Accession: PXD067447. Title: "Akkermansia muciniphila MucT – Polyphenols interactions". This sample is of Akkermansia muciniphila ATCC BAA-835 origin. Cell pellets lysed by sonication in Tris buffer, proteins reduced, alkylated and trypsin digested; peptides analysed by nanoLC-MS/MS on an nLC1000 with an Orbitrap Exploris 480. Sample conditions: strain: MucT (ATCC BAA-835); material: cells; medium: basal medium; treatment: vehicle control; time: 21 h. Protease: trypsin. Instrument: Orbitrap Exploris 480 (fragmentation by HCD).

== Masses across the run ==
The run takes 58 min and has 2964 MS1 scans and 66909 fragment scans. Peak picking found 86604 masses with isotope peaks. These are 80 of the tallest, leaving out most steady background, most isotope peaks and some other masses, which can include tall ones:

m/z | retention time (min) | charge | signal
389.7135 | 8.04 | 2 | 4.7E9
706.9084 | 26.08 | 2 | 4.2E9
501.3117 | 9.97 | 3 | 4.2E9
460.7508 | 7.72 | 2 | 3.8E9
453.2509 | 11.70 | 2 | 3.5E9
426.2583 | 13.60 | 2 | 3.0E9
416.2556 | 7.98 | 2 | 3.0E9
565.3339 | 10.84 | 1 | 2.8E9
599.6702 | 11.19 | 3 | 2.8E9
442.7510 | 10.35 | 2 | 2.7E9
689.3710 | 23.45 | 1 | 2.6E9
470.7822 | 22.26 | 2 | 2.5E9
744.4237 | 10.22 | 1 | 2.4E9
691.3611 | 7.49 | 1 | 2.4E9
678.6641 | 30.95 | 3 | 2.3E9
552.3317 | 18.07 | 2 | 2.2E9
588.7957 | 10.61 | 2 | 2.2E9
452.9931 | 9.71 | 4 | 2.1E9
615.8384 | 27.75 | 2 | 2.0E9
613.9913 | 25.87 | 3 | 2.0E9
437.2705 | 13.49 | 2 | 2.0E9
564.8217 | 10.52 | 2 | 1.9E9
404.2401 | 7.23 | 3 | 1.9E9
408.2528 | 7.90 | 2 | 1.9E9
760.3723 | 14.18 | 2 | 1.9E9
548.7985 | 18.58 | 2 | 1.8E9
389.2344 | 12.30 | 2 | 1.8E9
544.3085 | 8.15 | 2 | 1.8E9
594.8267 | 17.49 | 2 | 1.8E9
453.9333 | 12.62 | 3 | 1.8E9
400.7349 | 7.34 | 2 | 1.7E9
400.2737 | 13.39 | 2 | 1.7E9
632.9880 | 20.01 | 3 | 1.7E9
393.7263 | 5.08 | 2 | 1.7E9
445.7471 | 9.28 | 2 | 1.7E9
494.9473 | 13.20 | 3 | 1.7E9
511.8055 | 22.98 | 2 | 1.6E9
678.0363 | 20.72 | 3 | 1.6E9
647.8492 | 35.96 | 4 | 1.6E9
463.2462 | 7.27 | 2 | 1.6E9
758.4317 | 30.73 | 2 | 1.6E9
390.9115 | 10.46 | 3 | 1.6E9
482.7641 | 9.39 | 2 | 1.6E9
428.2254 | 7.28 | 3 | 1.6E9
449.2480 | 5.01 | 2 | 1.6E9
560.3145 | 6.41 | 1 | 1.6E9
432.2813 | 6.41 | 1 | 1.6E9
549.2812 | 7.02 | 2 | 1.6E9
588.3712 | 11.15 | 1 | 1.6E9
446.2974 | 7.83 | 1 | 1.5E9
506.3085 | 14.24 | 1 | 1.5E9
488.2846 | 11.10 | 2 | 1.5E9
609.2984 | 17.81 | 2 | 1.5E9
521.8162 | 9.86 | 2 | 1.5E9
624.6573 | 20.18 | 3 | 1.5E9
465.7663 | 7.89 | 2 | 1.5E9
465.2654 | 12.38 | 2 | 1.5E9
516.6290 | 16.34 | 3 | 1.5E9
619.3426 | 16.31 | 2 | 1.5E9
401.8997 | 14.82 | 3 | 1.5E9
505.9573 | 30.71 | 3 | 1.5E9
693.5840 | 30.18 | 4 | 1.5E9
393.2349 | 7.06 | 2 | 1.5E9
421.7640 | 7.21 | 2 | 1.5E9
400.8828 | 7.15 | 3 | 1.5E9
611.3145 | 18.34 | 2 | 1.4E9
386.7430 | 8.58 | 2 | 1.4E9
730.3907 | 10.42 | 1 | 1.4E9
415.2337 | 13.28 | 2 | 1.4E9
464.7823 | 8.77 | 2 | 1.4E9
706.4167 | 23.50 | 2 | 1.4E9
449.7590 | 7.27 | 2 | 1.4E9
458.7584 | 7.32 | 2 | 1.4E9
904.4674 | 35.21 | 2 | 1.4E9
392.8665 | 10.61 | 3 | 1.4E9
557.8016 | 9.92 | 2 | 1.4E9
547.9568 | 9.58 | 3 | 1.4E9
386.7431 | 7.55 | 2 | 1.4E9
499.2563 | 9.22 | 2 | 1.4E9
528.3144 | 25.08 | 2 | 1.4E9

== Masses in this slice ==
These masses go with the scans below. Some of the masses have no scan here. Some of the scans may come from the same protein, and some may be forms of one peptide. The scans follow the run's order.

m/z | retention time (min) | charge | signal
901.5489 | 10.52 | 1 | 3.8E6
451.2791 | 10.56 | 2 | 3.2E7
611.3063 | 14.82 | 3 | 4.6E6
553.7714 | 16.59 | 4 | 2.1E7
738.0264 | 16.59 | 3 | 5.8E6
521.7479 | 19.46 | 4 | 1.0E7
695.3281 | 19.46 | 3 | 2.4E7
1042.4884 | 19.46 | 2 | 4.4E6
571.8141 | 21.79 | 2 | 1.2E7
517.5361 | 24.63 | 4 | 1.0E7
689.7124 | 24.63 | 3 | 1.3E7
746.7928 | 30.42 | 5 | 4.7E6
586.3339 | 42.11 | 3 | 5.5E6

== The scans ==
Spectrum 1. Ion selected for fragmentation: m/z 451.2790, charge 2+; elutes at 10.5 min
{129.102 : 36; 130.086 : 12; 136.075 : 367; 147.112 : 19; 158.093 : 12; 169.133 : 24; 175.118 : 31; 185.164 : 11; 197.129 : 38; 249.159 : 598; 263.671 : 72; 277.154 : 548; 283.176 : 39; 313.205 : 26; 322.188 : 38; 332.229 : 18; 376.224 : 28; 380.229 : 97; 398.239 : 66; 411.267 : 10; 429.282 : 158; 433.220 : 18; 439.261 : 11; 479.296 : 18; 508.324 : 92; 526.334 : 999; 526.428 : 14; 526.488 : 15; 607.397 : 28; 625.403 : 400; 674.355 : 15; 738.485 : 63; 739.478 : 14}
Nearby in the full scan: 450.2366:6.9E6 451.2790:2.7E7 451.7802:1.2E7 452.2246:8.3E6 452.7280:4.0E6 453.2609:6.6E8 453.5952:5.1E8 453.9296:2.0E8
Assigned peaks:
147.112 y1 +K
332.229 y3 +GK
429.282 y4 +P
526.334 y5 +P
263.671 y5++
625.403 y6 +V
313.205 y6++
738.485 y7 +L
277.154 b2 +YL
376.224 b3 +V
129.102 y1-H2O
130.086 y1-NH3
249.159 a2
169.133 internal VP-CO
197.129 internal VP
283.176 internal PGK
380.229 internal PPGK
136.075 imm. Y
Peptide: YLVPPGKK, probability 99%
Protein: Nudix hydrolase domain-containing protein (Amuc_0467, B2UNT5)

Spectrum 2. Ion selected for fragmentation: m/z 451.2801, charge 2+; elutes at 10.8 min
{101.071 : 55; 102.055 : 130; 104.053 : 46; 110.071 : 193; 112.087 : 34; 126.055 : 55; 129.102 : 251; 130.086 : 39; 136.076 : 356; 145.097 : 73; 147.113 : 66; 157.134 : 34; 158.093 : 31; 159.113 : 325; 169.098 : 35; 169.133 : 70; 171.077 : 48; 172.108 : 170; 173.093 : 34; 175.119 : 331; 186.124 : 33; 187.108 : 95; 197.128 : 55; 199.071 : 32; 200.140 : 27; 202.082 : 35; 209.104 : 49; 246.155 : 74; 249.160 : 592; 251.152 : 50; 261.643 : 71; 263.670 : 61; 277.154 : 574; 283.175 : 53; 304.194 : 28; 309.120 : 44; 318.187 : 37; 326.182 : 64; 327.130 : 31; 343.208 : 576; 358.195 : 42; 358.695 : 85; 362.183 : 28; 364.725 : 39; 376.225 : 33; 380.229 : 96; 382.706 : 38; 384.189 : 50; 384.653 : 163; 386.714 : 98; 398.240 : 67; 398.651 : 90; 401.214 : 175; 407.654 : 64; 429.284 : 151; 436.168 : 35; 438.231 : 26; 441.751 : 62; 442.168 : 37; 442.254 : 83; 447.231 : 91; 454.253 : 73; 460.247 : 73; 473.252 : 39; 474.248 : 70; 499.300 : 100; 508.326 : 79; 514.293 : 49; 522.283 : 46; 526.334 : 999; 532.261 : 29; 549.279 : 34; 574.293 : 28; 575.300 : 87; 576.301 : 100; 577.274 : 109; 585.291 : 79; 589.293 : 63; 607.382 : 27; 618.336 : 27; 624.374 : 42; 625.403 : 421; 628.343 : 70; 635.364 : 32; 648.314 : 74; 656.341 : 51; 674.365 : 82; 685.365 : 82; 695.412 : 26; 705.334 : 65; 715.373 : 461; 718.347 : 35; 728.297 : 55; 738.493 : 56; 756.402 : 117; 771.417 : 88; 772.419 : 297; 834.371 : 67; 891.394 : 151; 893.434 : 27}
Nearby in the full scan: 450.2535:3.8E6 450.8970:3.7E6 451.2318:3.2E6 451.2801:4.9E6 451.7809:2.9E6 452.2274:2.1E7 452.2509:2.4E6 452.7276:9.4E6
The same precursor as scan 1 and at about the same time. The peaks in common include that scan's b2, b3, y1, y4, y5, y5++, y6 and y7.
Assigned peaks:
147.113 y1 +K
429.284 y4 +PGK
526.334 y5 +P
263.670 y5++
625.403 y6 +V
738.493 y7 +L
277.154 b2 +YL
376.225 b3 +V
129.102 y1-H2O
130.086 y1-NH3
249.160 a2
283.175 internal PGK
380.229 internal PPGK
136.076 imm. Y
Peptide: YLVPPGKK, probability 99%
Protein: Nudix hydrolase domain-containing protein (Amuc_0467, B2UNT5)
Likely also present: ESQLHAGEGVPAR [z=3] - y1 175.119, y2 246.155, y3 343.208, y5 499.300, y6 628.343, y7 685.365, y8 756.402

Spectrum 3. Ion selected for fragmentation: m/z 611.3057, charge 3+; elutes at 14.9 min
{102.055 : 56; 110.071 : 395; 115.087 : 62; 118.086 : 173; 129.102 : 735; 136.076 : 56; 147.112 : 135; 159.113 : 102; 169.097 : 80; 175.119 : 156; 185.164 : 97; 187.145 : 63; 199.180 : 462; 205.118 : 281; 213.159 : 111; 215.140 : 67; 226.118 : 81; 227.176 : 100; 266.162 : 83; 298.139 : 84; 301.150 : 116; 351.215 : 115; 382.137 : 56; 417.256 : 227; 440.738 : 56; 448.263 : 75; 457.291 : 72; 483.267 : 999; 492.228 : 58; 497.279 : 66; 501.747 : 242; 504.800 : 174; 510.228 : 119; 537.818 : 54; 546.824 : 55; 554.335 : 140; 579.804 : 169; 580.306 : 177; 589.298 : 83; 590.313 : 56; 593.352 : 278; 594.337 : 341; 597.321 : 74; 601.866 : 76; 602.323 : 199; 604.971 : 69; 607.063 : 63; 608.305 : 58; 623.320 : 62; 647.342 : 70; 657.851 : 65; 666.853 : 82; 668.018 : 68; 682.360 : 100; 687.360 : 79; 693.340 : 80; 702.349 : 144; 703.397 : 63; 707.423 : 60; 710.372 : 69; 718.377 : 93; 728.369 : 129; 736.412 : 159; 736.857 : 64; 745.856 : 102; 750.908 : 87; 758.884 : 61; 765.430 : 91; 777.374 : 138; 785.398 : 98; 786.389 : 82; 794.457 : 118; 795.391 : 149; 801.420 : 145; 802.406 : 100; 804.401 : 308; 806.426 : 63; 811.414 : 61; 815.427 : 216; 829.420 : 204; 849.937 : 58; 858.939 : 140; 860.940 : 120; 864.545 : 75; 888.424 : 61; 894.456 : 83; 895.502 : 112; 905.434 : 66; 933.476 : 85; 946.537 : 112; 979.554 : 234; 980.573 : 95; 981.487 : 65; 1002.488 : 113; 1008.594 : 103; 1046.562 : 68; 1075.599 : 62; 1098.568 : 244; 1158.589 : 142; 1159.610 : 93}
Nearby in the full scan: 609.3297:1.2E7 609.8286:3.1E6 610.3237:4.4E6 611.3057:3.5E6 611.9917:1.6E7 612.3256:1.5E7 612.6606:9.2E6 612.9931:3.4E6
Assigned peaks:
147.112 y1 +K
777.374 y7
905.434 y8 +Q
1002.488 y9 +P
501.747 y9++
728.369 b7
829.420 b8 +T
129.102 y1-H2O
801.420 a8
604.971 precursor-H2O+++
102.055 imm. E
Peptide: RITENGGTPQCEEAVVK at M+1, probability 80%
Protein: Terpene cyclase/mutase family protein (Amuc_1123, B2UR64), if the peptide is right

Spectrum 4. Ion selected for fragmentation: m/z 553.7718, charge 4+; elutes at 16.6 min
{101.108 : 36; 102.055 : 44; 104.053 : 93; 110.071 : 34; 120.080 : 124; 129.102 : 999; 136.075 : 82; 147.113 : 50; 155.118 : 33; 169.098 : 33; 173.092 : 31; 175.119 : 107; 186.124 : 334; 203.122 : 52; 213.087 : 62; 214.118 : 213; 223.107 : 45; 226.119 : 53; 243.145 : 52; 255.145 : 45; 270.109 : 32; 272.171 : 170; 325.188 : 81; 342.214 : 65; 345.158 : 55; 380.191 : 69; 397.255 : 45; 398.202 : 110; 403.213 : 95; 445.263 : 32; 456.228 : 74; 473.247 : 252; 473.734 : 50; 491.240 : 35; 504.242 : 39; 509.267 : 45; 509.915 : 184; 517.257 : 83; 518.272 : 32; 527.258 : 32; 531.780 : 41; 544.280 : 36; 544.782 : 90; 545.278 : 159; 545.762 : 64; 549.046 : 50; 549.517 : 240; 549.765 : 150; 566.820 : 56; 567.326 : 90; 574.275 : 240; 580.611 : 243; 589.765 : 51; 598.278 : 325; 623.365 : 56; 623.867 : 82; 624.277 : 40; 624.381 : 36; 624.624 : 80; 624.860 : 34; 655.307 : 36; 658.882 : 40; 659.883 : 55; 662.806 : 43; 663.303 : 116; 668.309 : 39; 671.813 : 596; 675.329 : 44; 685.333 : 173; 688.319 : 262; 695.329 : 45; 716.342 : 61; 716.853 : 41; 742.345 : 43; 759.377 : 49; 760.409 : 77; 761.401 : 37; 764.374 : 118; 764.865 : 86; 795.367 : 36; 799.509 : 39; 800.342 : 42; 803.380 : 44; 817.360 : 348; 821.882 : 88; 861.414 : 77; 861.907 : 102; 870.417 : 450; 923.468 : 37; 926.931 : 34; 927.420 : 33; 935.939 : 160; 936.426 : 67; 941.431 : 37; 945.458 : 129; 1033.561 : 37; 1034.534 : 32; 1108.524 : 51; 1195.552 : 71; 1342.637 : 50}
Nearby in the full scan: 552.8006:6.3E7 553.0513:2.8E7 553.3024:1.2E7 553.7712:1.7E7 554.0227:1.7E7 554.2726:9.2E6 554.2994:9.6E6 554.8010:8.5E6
Assigned peaks:
175.119 y1 +R
272.171 y2 +P
403.213 y3 +M
517.257 y4 +N
574.275 y5 +G
688.319 y6 +N
817.360 y7 +E
945.458 y8 +K
1108.524 y9 +Y
1195.552 y10 +S
598.278 y10++
1342.637 y11 +F
671.813 y11++
764.374 y13++ +GK
509.915 y13+++
821.882 y14++ +D
870.417 y15++ +P
580.611 y15+++
935.939 y16++ +M
695.329 y18+++ +NV
243.145 b2 +KN
342.214 b3 +V
473.247 b4 +M
685.333 b6 +PD
742.345 b7 +G
509.267 b9++ +KF
255.145 y2-NH3
800.342 y7-NH3
545.762 y9-H2O++
589.765 y10-NH3++
662.806 y11-H2O++
663.303 y11-NH3++
861.414 y15-H2O++
861.907 y15-NH3++
926.931 y16-H2O++
927.420 y16-NH3++
226.119 b2-NH3
325.188 b3-NH3
456.228 b4-NH3
668.309 b6-NH3
101.108 a1
445.263 a4
549.517 precursor-NH3++++
186.124 internal GK
213.087 internal PD
214.118 internal NV
270.109 internal PDG
345.158 internal NVM
398.202 internal PDGK
102.055 imm. E
104.053 imm. M
120.080 imm. F
136.075 imm. Y
549.765 precursor-NH3++++ 13C
Peptide: KNVMPDGKFSYKENGNMPR, probability 99%
Protein: Terpene cyclase/mutase family protein (Amuc_1123, B2UR64)

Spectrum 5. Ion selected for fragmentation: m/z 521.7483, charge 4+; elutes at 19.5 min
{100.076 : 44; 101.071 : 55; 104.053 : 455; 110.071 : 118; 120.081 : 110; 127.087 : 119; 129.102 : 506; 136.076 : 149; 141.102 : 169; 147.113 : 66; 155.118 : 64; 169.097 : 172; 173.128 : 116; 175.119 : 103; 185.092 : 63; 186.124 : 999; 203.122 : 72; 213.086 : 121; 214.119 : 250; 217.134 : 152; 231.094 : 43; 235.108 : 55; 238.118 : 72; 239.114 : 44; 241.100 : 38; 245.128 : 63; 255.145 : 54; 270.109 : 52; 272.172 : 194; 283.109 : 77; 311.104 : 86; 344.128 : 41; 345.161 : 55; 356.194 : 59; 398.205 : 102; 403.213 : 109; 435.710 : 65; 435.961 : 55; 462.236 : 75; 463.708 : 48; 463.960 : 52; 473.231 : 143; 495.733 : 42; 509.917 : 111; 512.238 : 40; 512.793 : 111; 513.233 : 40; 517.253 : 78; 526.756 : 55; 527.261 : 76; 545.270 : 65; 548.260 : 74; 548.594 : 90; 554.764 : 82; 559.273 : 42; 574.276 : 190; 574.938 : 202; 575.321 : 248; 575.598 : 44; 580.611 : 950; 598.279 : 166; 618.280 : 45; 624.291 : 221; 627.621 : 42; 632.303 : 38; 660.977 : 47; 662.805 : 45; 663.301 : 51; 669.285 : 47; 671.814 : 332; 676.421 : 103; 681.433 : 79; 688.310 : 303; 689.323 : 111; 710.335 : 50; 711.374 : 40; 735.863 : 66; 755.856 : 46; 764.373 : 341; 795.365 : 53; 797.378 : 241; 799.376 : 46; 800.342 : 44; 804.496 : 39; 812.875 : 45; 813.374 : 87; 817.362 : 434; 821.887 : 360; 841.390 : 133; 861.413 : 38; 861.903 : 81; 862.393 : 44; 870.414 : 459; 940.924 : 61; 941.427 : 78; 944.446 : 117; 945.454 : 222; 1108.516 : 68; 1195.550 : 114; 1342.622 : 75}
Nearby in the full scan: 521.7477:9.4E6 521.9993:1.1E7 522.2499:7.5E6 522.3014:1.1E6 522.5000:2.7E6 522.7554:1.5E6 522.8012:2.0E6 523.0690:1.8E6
Against scan 4, this peptide measures about 128.09 Da lighter. Shared peaks include that scan's y10++, y11, y11++, y13++, y13+++, y14++, y15++ and y15+++. Shifted by that mass: that scan's b3 to 214.119 (b2 here), b4 to 345.161 (b3 here).
Assigned peaks:
175.119 y1 +R
272.172 y2 +P
403.213 y3 +M
517.253 y4 +N
574.276 y5 +G
817.362 y7 +EN
945.454 y8 +K
473.231 y8++
1108.516 y9 +Y
554.764 y9++
1195.550 y10 +S
598.279 y10++
1342.622 y11 +F
671.814 y11++
735.863 y12++ +K
764.373 y13++ +G
509.917 y13+++
821.887 y14++ +D
548.260 y14+++
870.414 y15++ +P
580.611 y15+++
435.710 y15++++
624.291 y16+++ +M
214.119 b2 +NV
345.161 b3 +M
755.856 b13++
841.390 b15++ +GN
255.145 y2-NH3
800.342 y7-NH3
662.805 y11-H2O++
663.301 y11-NH3++
812.875 y14-H2O++
813.374 y14-NH3++
861.413 y15-H2O++
861.903 y15-NH3++
186.124 a2
185.092 internal PD-CO
213.086 internal PD
235.108 internal FS
270.109 internal PDG
344.128 internal MPD
398.205 internal PDGK
545.270 internal PDGKF
632.303 internal PDGKFS
104.053 imm. M
120.081 imm. F
136.076 imm. Y
435.961 y15++++ 13C
548.594 y14+++ 13C
Peptide: NVMPDGKFSYKENGNMPR, probability 99%
Protein: Terpene cyclase/mutase family protein (Amuc_1123, B2UR64)

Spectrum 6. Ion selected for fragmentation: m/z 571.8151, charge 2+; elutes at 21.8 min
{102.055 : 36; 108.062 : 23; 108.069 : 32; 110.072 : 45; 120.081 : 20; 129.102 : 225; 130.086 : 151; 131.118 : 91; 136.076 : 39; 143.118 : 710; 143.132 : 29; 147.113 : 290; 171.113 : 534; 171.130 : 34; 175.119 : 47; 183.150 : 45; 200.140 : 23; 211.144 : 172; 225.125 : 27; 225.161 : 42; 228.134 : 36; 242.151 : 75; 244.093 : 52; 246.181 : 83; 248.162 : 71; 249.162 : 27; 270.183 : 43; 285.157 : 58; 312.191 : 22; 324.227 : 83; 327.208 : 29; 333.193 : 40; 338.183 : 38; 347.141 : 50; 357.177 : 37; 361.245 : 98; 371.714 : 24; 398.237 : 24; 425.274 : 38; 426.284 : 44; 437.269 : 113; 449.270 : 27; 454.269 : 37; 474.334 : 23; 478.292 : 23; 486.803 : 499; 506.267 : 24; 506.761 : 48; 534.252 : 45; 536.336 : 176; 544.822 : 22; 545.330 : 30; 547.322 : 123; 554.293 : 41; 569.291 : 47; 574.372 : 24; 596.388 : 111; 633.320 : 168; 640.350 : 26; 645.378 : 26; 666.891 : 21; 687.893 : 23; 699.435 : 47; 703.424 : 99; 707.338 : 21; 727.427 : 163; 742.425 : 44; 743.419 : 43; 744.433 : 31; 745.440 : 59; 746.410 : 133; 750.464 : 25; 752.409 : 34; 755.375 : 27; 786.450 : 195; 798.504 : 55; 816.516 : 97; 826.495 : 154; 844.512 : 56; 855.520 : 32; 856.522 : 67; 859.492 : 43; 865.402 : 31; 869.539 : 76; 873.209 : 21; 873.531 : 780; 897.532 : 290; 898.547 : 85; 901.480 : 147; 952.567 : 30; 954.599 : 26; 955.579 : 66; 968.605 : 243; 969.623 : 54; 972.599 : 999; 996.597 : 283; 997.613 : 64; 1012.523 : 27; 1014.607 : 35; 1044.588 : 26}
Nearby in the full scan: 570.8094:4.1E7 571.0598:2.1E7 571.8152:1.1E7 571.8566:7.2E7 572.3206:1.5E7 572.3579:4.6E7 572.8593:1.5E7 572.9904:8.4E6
Assigned peaks:
147.113 y1 +K
333.193 y2 +W
574.372 y4 +KL
786.450 y6 +PD
901.480 y7 +D
242.151 b2 +LQ
357.177 b3 +D
129.102 y1-H2O
130.086 y1-NH3
1012.523 y8-NH3
506.267 y8-H2O++
506.761 y8-NH3++
225.125 b2-NH3
Peptide: LQDPDKLWK, probability 90%
Protein: Nudix hydrolase domain-containing protein (Amuc_0467, B2UNT5)
Likely also present: AVVGLRPGFVK [z=2] - b2 171.113, y2 246.181, b3 270.183, y5 547.322, b6 596.388, y6 703.424, b8 750.464, y7 816.516, y8 873.531, b9 897.532, y9 972.599, b10 996.597

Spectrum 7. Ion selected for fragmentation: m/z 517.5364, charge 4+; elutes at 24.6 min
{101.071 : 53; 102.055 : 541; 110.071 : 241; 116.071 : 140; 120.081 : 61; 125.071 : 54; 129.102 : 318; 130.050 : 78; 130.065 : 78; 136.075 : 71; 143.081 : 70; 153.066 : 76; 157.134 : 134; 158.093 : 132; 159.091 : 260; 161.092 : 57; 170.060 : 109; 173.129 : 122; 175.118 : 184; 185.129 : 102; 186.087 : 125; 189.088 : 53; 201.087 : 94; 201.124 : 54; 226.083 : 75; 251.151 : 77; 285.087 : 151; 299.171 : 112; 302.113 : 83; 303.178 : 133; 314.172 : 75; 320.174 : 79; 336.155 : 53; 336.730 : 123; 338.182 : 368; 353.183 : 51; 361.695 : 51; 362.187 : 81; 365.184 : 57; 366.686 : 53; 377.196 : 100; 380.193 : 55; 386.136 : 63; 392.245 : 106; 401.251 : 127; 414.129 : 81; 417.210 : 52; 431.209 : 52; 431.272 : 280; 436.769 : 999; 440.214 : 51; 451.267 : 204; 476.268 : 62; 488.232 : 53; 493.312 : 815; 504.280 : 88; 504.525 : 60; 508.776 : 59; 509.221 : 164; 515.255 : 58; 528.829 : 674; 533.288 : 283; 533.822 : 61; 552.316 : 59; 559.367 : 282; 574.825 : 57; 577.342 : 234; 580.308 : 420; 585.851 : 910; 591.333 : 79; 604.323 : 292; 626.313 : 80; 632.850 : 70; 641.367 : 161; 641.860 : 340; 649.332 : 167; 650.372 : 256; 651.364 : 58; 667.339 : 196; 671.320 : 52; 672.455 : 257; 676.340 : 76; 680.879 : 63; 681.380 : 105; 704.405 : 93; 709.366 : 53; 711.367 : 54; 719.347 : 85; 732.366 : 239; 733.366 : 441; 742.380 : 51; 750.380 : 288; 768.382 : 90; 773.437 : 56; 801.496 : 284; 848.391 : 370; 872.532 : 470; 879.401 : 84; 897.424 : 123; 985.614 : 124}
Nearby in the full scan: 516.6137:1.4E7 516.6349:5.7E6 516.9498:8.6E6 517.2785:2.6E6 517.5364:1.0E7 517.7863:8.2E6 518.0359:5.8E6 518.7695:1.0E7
Assigned peaks:
175.118 y1 +R
303.178 y2 +Q
431.272 y3 +K
559.367 y4 +K
672.455 y5 +L
336.730 y5++
801.496 y6 +E
401.251 y6++
872.532 y7 +A
436.769 y7++
985.614 y8 +L
493.312 y8++
528.829 y9++ +A
585.851 y10++ +N
650.372 y11++ +E
201.124 b2 +SL
338.182 b3 +H
451.267 b4 +I
580.308 b5 +E
667.339 b6 +S
768.382 b7 +T
897.424 b8 +E
158.093 y1-NH3
392.245 y6-H2O++
577.342 y10-NH3++
641.367 y11-H2O++
641.860 y11-NH3++
320.174 b3-H2O
649.332 b6-H2O
750.380 b7-H2O
440.214 b8-H2O++
173.129 a2
552.316 a5
157.134 internal AL-CO
161.092 internal ST-CO
185.129 internal AL
186.087 internal NA
189.088 internal ST
201.087 internal AE
251.151 internal LH
299.171 internal NAL
314.172 internal LAE
380.193 internal HIE
101.071 imm. Q
102.055 imm. E
110.071 imm. H
Peptide: SLHIESTENALAELKKQR, probability 99%
Protein: Terpene cyclase/mutase family protein (Amuc_1123, B2UR64)

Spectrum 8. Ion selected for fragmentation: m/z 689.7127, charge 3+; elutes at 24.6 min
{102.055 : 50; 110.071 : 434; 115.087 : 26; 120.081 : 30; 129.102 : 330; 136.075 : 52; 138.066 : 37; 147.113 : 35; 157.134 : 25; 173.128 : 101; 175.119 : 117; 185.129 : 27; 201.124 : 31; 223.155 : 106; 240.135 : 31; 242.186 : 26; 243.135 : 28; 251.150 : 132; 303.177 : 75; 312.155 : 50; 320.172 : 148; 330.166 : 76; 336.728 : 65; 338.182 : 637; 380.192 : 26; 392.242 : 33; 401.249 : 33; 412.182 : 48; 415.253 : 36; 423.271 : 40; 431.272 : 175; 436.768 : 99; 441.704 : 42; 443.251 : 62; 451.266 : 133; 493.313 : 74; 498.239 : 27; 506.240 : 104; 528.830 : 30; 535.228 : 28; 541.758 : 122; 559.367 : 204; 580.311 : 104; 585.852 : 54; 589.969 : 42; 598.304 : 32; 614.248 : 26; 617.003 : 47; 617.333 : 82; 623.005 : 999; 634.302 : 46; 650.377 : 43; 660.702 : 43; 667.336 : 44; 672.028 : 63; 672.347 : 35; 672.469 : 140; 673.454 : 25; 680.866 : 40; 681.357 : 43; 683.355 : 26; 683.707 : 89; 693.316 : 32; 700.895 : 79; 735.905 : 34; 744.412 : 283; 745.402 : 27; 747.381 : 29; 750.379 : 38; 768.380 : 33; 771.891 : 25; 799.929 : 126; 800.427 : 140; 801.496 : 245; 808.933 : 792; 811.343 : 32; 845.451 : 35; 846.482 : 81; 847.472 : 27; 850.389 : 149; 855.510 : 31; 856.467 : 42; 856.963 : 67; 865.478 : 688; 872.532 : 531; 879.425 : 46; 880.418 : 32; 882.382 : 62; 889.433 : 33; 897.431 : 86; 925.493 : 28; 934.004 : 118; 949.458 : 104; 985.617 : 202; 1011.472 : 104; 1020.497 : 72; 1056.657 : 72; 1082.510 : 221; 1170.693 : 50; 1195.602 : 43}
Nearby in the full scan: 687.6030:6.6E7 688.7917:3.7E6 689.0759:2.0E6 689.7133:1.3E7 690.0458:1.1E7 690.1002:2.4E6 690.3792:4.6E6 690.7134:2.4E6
The same neutral mass as scan 7, in a different charge state and at about the same time. Recurring here: that scan's y6++, y7, y7++, y8, y8++, y9++, y10++ and y11++.
Assigned peaks:
175.119 y1 +R
303.177 y2 +Q
431.272 y3 +K
559.367 y4 +K
336.728 y5++ +L
801.496 y6 +E
401.249 y6++
872.532 y7 +A
436.768 y7++
985.617 y8 +L
493.313 y8++
1056.657 y9 +A
528.830 y9++
1170.693 y10 +N
585.852 y10++
650.377 y11++ +E
700.895 y12++ +T
744.412 y13++ +S
808.933 y14++ +E
865.478 y15++ +I
934.004 y16++ +H
623.005 y16+++
660.702 y17+++ +L
201.124 b2 +SL
338.182 b3 +H
451.266 b4 +I
580.311 b5 +E
667.336 b6 +S
768.380 b7 +T
897.431 b8 +E
1011.472 b9 +N
506.240 b9++
1082.510 b10 +A
541.758 b10++
1195.602 b11 +L
598.304 b11++
392.242 y6-H2O++
855.510 y7-NH3
735.905 y13-NH3++
799.929 y14-H2O++
800.427 y14-NH3++
856.467 y15-H2O++
856.963 y15-NH3++
925.493 y16-NH3++
320.172 b3-H2O
750.379 b7-H2O
879.425 b8-H2O
173.128 a2
423.271 a4
683.707 precursor-H2O+++
157.134 internal AL-CO
185.129 internal AL
223.155 internal LH-CO
242.186 internal LK
243.135 internal IE
251.150 internal LH
312.155 internal IES-H2O
330.166 internal IES
380.192 internal HIE
102.055 imm. E
110.071 imm. H
Peptide: SLHIESTENALAELKKQR, probability 99%
Protein: Terpene cyclase/mutase family protein (Amuc_1123, B2UR64)

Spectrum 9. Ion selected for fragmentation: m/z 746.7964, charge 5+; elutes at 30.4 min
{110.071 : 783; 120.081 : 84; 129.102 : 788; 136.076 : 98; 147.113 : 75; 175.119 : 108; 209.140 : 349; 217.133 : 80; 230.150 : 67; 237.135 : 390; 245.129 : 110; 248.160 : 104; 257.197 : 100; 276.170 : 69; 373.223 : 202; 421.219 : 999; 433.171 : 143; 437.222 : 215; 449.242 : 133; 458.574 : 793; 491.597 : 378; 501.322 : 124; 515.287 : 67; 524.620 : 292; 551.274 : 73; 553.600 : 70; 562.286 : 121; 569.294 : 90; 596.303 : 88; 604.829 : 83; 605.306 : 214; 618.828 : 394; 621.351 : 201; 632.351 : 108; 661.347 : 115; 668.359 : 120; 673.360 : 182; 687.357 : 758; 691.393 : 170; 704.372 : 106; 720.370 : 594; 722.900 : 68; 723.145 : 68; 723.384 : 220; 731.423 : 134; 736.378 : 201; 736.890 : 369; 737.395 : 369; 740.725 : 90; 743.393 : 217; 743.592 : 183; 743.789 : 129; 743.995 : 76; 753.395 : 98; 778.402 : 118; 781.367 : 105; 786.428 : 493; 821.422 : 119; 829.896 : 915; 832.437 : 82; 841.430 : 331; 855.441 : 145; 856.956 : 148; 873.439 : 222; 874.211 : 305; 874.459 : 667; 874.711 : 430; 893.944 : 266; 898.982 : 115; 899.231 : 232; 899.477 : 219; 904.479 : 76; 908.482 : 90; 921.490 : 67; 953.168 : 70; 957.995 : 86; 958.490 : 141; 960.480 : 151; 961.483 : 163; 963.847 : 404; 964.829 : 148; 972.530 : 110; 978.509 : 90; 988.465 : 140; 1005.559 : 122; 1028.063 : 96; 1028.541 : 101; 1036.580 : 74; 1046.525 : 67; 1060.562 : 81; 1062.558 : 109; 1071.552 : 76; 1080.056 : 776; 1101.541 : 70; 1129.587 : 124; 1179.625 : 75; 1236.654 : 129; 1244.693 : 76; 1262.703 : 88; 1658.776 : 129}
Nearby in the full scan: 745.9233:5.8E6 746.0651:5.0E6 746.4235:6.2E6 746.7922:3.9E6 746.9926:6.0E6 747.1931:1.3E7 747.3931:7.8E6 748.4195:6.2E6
Assigned peaks:
175.119 y1 +R
621.351 y4 +FLW
736.378 y5 +D
873.439 y6 +H
437.222 y6++
988.465 y7 +D
1101.541 y8 +L
551.274 y8++
781.367 y12++
1658.776 y13 +P
829.896 y13++
553.600 y13+++
893.944 y14++ +K
596.303 y14+++
957.995 y15++ +K
1080.056 y17++ +PF
720.370 y17+++
1129.587 y18++ +V
753.395 y18+++
963.847 y24+++
237.135 b2 +HV
841.430 b7
421.219 b7++
562.286 b10++ +PQG
1236.654 b11 +L
618.828 b11++
687.357 b12++ +H
458.574 b12+++
736.890 b13++ +V
491.597 b13+++
786.428 b14++ +V
524.620 b14+++
908.482 b16++ +PF
972.530 b17++ +K
1036.580 b18++ +K
691.393 b18+++
953.168 b25+++
1071.552 y17-NH3++
899.477 b16-H2O++
1028.063 b18-NH3++
209.140 a2
743.393 precursor-NH3^5
217.133 internal PF-CO
245.129 internal PF
257.197 internal KK
276.170 internal FK
373.223 internal PFK
501.322 internal PFKK
632.351 internal PQGLHV
110.071 imm. H
120.081 imm. F
737.395 b13++ 13C
743.592 precursor-NH3^5 13C
743.789 precursor-NH3^5 13C2
743.995 precursor-NH3^5 13C3
958.490 y15++ 13C
Peptide: HVFSRVDPQGLHVVPFKKPTTEELDHDFLWR, probability 99%
Protein: Nudix hydrolase domain-containing protein (Amuc_0467, B2UNT5)

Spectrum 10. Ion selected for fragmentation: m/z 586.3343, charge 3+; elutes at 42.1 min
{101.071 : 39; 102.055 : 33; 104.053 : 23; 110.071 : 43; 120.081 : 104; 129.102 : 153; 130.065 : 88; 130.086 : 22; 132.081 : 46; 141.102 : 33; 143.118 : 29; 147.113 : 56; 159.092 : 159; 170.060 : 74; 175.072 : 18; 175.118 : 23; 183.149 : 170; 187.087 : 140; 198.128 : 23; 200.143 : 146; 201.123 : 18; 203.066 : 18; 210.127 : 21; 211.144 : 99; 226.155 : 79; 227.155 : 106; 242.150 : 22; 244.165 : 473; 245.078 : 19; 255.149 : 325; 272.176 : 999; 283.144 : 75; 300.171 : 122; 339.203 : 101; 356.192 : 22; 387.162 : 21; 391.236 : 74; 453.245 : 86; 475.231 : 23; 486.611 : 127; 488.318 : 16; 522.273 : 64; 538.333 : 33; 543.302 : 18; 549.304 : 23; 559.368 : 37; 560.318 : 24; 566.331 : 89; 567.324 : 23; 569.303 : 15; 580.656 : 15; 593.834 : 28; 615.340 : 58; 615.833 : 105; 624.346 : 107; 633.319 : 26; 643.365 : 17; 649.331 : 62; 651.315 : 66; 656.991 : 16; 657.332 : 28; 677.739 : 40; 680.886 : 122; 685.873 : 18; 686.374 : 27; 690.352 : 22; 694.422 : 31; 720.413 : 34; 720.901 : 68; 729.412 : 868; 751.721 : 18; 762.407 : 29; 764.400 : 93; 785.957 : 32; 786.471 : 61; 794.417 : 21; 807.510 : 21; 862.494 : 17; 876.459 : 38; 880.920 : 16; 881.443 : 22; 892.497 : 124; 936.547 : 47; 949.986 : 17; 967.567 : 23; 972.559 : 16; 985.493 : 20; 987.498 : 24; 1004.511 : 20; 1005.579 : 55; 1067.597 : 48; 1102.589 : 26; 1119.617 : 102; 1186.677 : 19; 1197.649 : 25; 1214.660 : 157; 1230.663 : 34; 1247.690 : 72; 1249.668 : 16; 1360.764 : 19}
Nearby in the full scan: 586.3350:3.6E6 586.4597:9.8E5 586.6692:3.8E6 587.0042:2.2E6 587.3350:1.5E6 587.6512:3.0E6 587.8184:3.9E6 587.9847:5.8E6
Assigned peaks:
147.113 y1 +K
244.165 y2 +P
391.236 y3 +F
522.273 y4 +M
651.315 y5 +E
764.400 y6 +L
892.497 y7 +K
1005.579 y8 +L
1119.617 y9 +N
560.318 y9++
1247.690 y10 +Q
624.346 y10++
1360.764 y11 +L
680.886 y11++
729.412 y12++ +P
486.611 y12+++
785.957 y13++ +I
300.171 b2 +WI
129.102 y1-H2O
130.086 y1-NH3
226.155 y2-H2O
1102.589 y9-NH3
1230.663 y10-NH3
615.340 y10-H2O++
615.833 y10-NH3++
720.413 y12-H2O++
720.901 y12-NH3++
272.176 a2
580.656 precursor-NH3+++
183.149 internal IP-CO
211.144 internal IP
242.150 internal LQ
339.203 internal PLQ
356.192 internal LQN
453.245 internal PLQN
566.331 internal PLQNL
694.422 internal PLQNLK
101.071 imm. Q
102.055 imm. E
104.053 imm. M
120.081 imm. F
159.092 imm. W
Peptide: WIPLQNLKLEMFPK, probability 75% / WIPLQNIKLEMFPK, probability 20%
The sequence fits with Ile and with Leu.
Protein: Nudix hydrolase domain-containing protein (Amuc_0467, B2UNT5)

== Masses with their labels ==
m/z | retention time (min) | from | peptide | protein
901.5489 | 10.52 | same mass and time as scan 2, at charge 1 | YLVPPGKK | Nudix hydrolase domain-containing protein (B2UNT5)
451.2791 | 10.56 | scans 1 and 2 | YLVPPGKK | Nudix hydrolase domain-containing protein (B2UNT5)
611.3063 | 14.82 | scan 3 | RITENGGTPQCEEAVVK at M+1 (uncertain) | Terpene cyclase/mutase family protein (B2UR64), if the peptide is right
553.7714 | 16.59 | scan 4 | KNVMPDGKFSYKENGNMPR | Terpene cyclase/mutase family protein (B2UR64)
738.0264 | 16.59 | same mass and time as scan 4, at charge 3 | KNVMPDGKFSYKENGNMPR | Terpene cyclase/mutase family protein (B2UR64)
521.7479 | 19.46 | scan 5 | NVMPDGKFSYKENGNMPR | Terpene cyclase/mutase family protein (B2UR64)
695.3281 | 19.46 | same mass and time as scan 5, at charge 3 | NVMPDGKFSYKENGNMPR | Terpene cyclase/mutase family protein (B2UR64)
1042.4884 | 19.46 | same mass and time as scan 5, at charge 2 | NVMPDGKFSYKENGNMPR | Terpene cyclase/mutase family protein (B2UR64)
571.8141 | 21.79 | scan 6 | LQDPDKLWK | Nudix hydrolase domain-containing protein (B2UNT5)
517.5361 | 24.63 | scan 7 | SLHIESTENALAELKKQR | Terpene cyclase/mutase family protein (B2UR64)
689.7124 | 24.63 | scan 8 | SLHIESTENALAELKKQR | Terpene cyclase/mutase family protein (B2UR64)
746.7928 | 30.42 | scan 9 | HVFSRVDPQGLHVVPFKKPTTEELDHDFLWR | Nudix hydrolase domain-containing protein (B2UNT5)
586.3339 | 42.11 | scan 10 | WIPLQNLKLEMFPK (I or L uncertain) | Nudix hydrolase domain-containing protein (B2UNT5)

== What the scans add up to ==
- Scans 1, 2, 6, 9 and 10: 4 peptides of Nudix hydrolase domain-containing protein (Amuc_0467, B2UNT5). These scans cover residues 124-137, 183-190, 255-285 and 362-370 of its 447 residues.
- Scans 4, 5, 7 and 8: 3 peptides of Terpene cyclase/mutase family protein (Amuc_1123, B2UR64). These scans cover residues 2-19 and 347-365 of its 500 residues. Scan 3 may belong here too.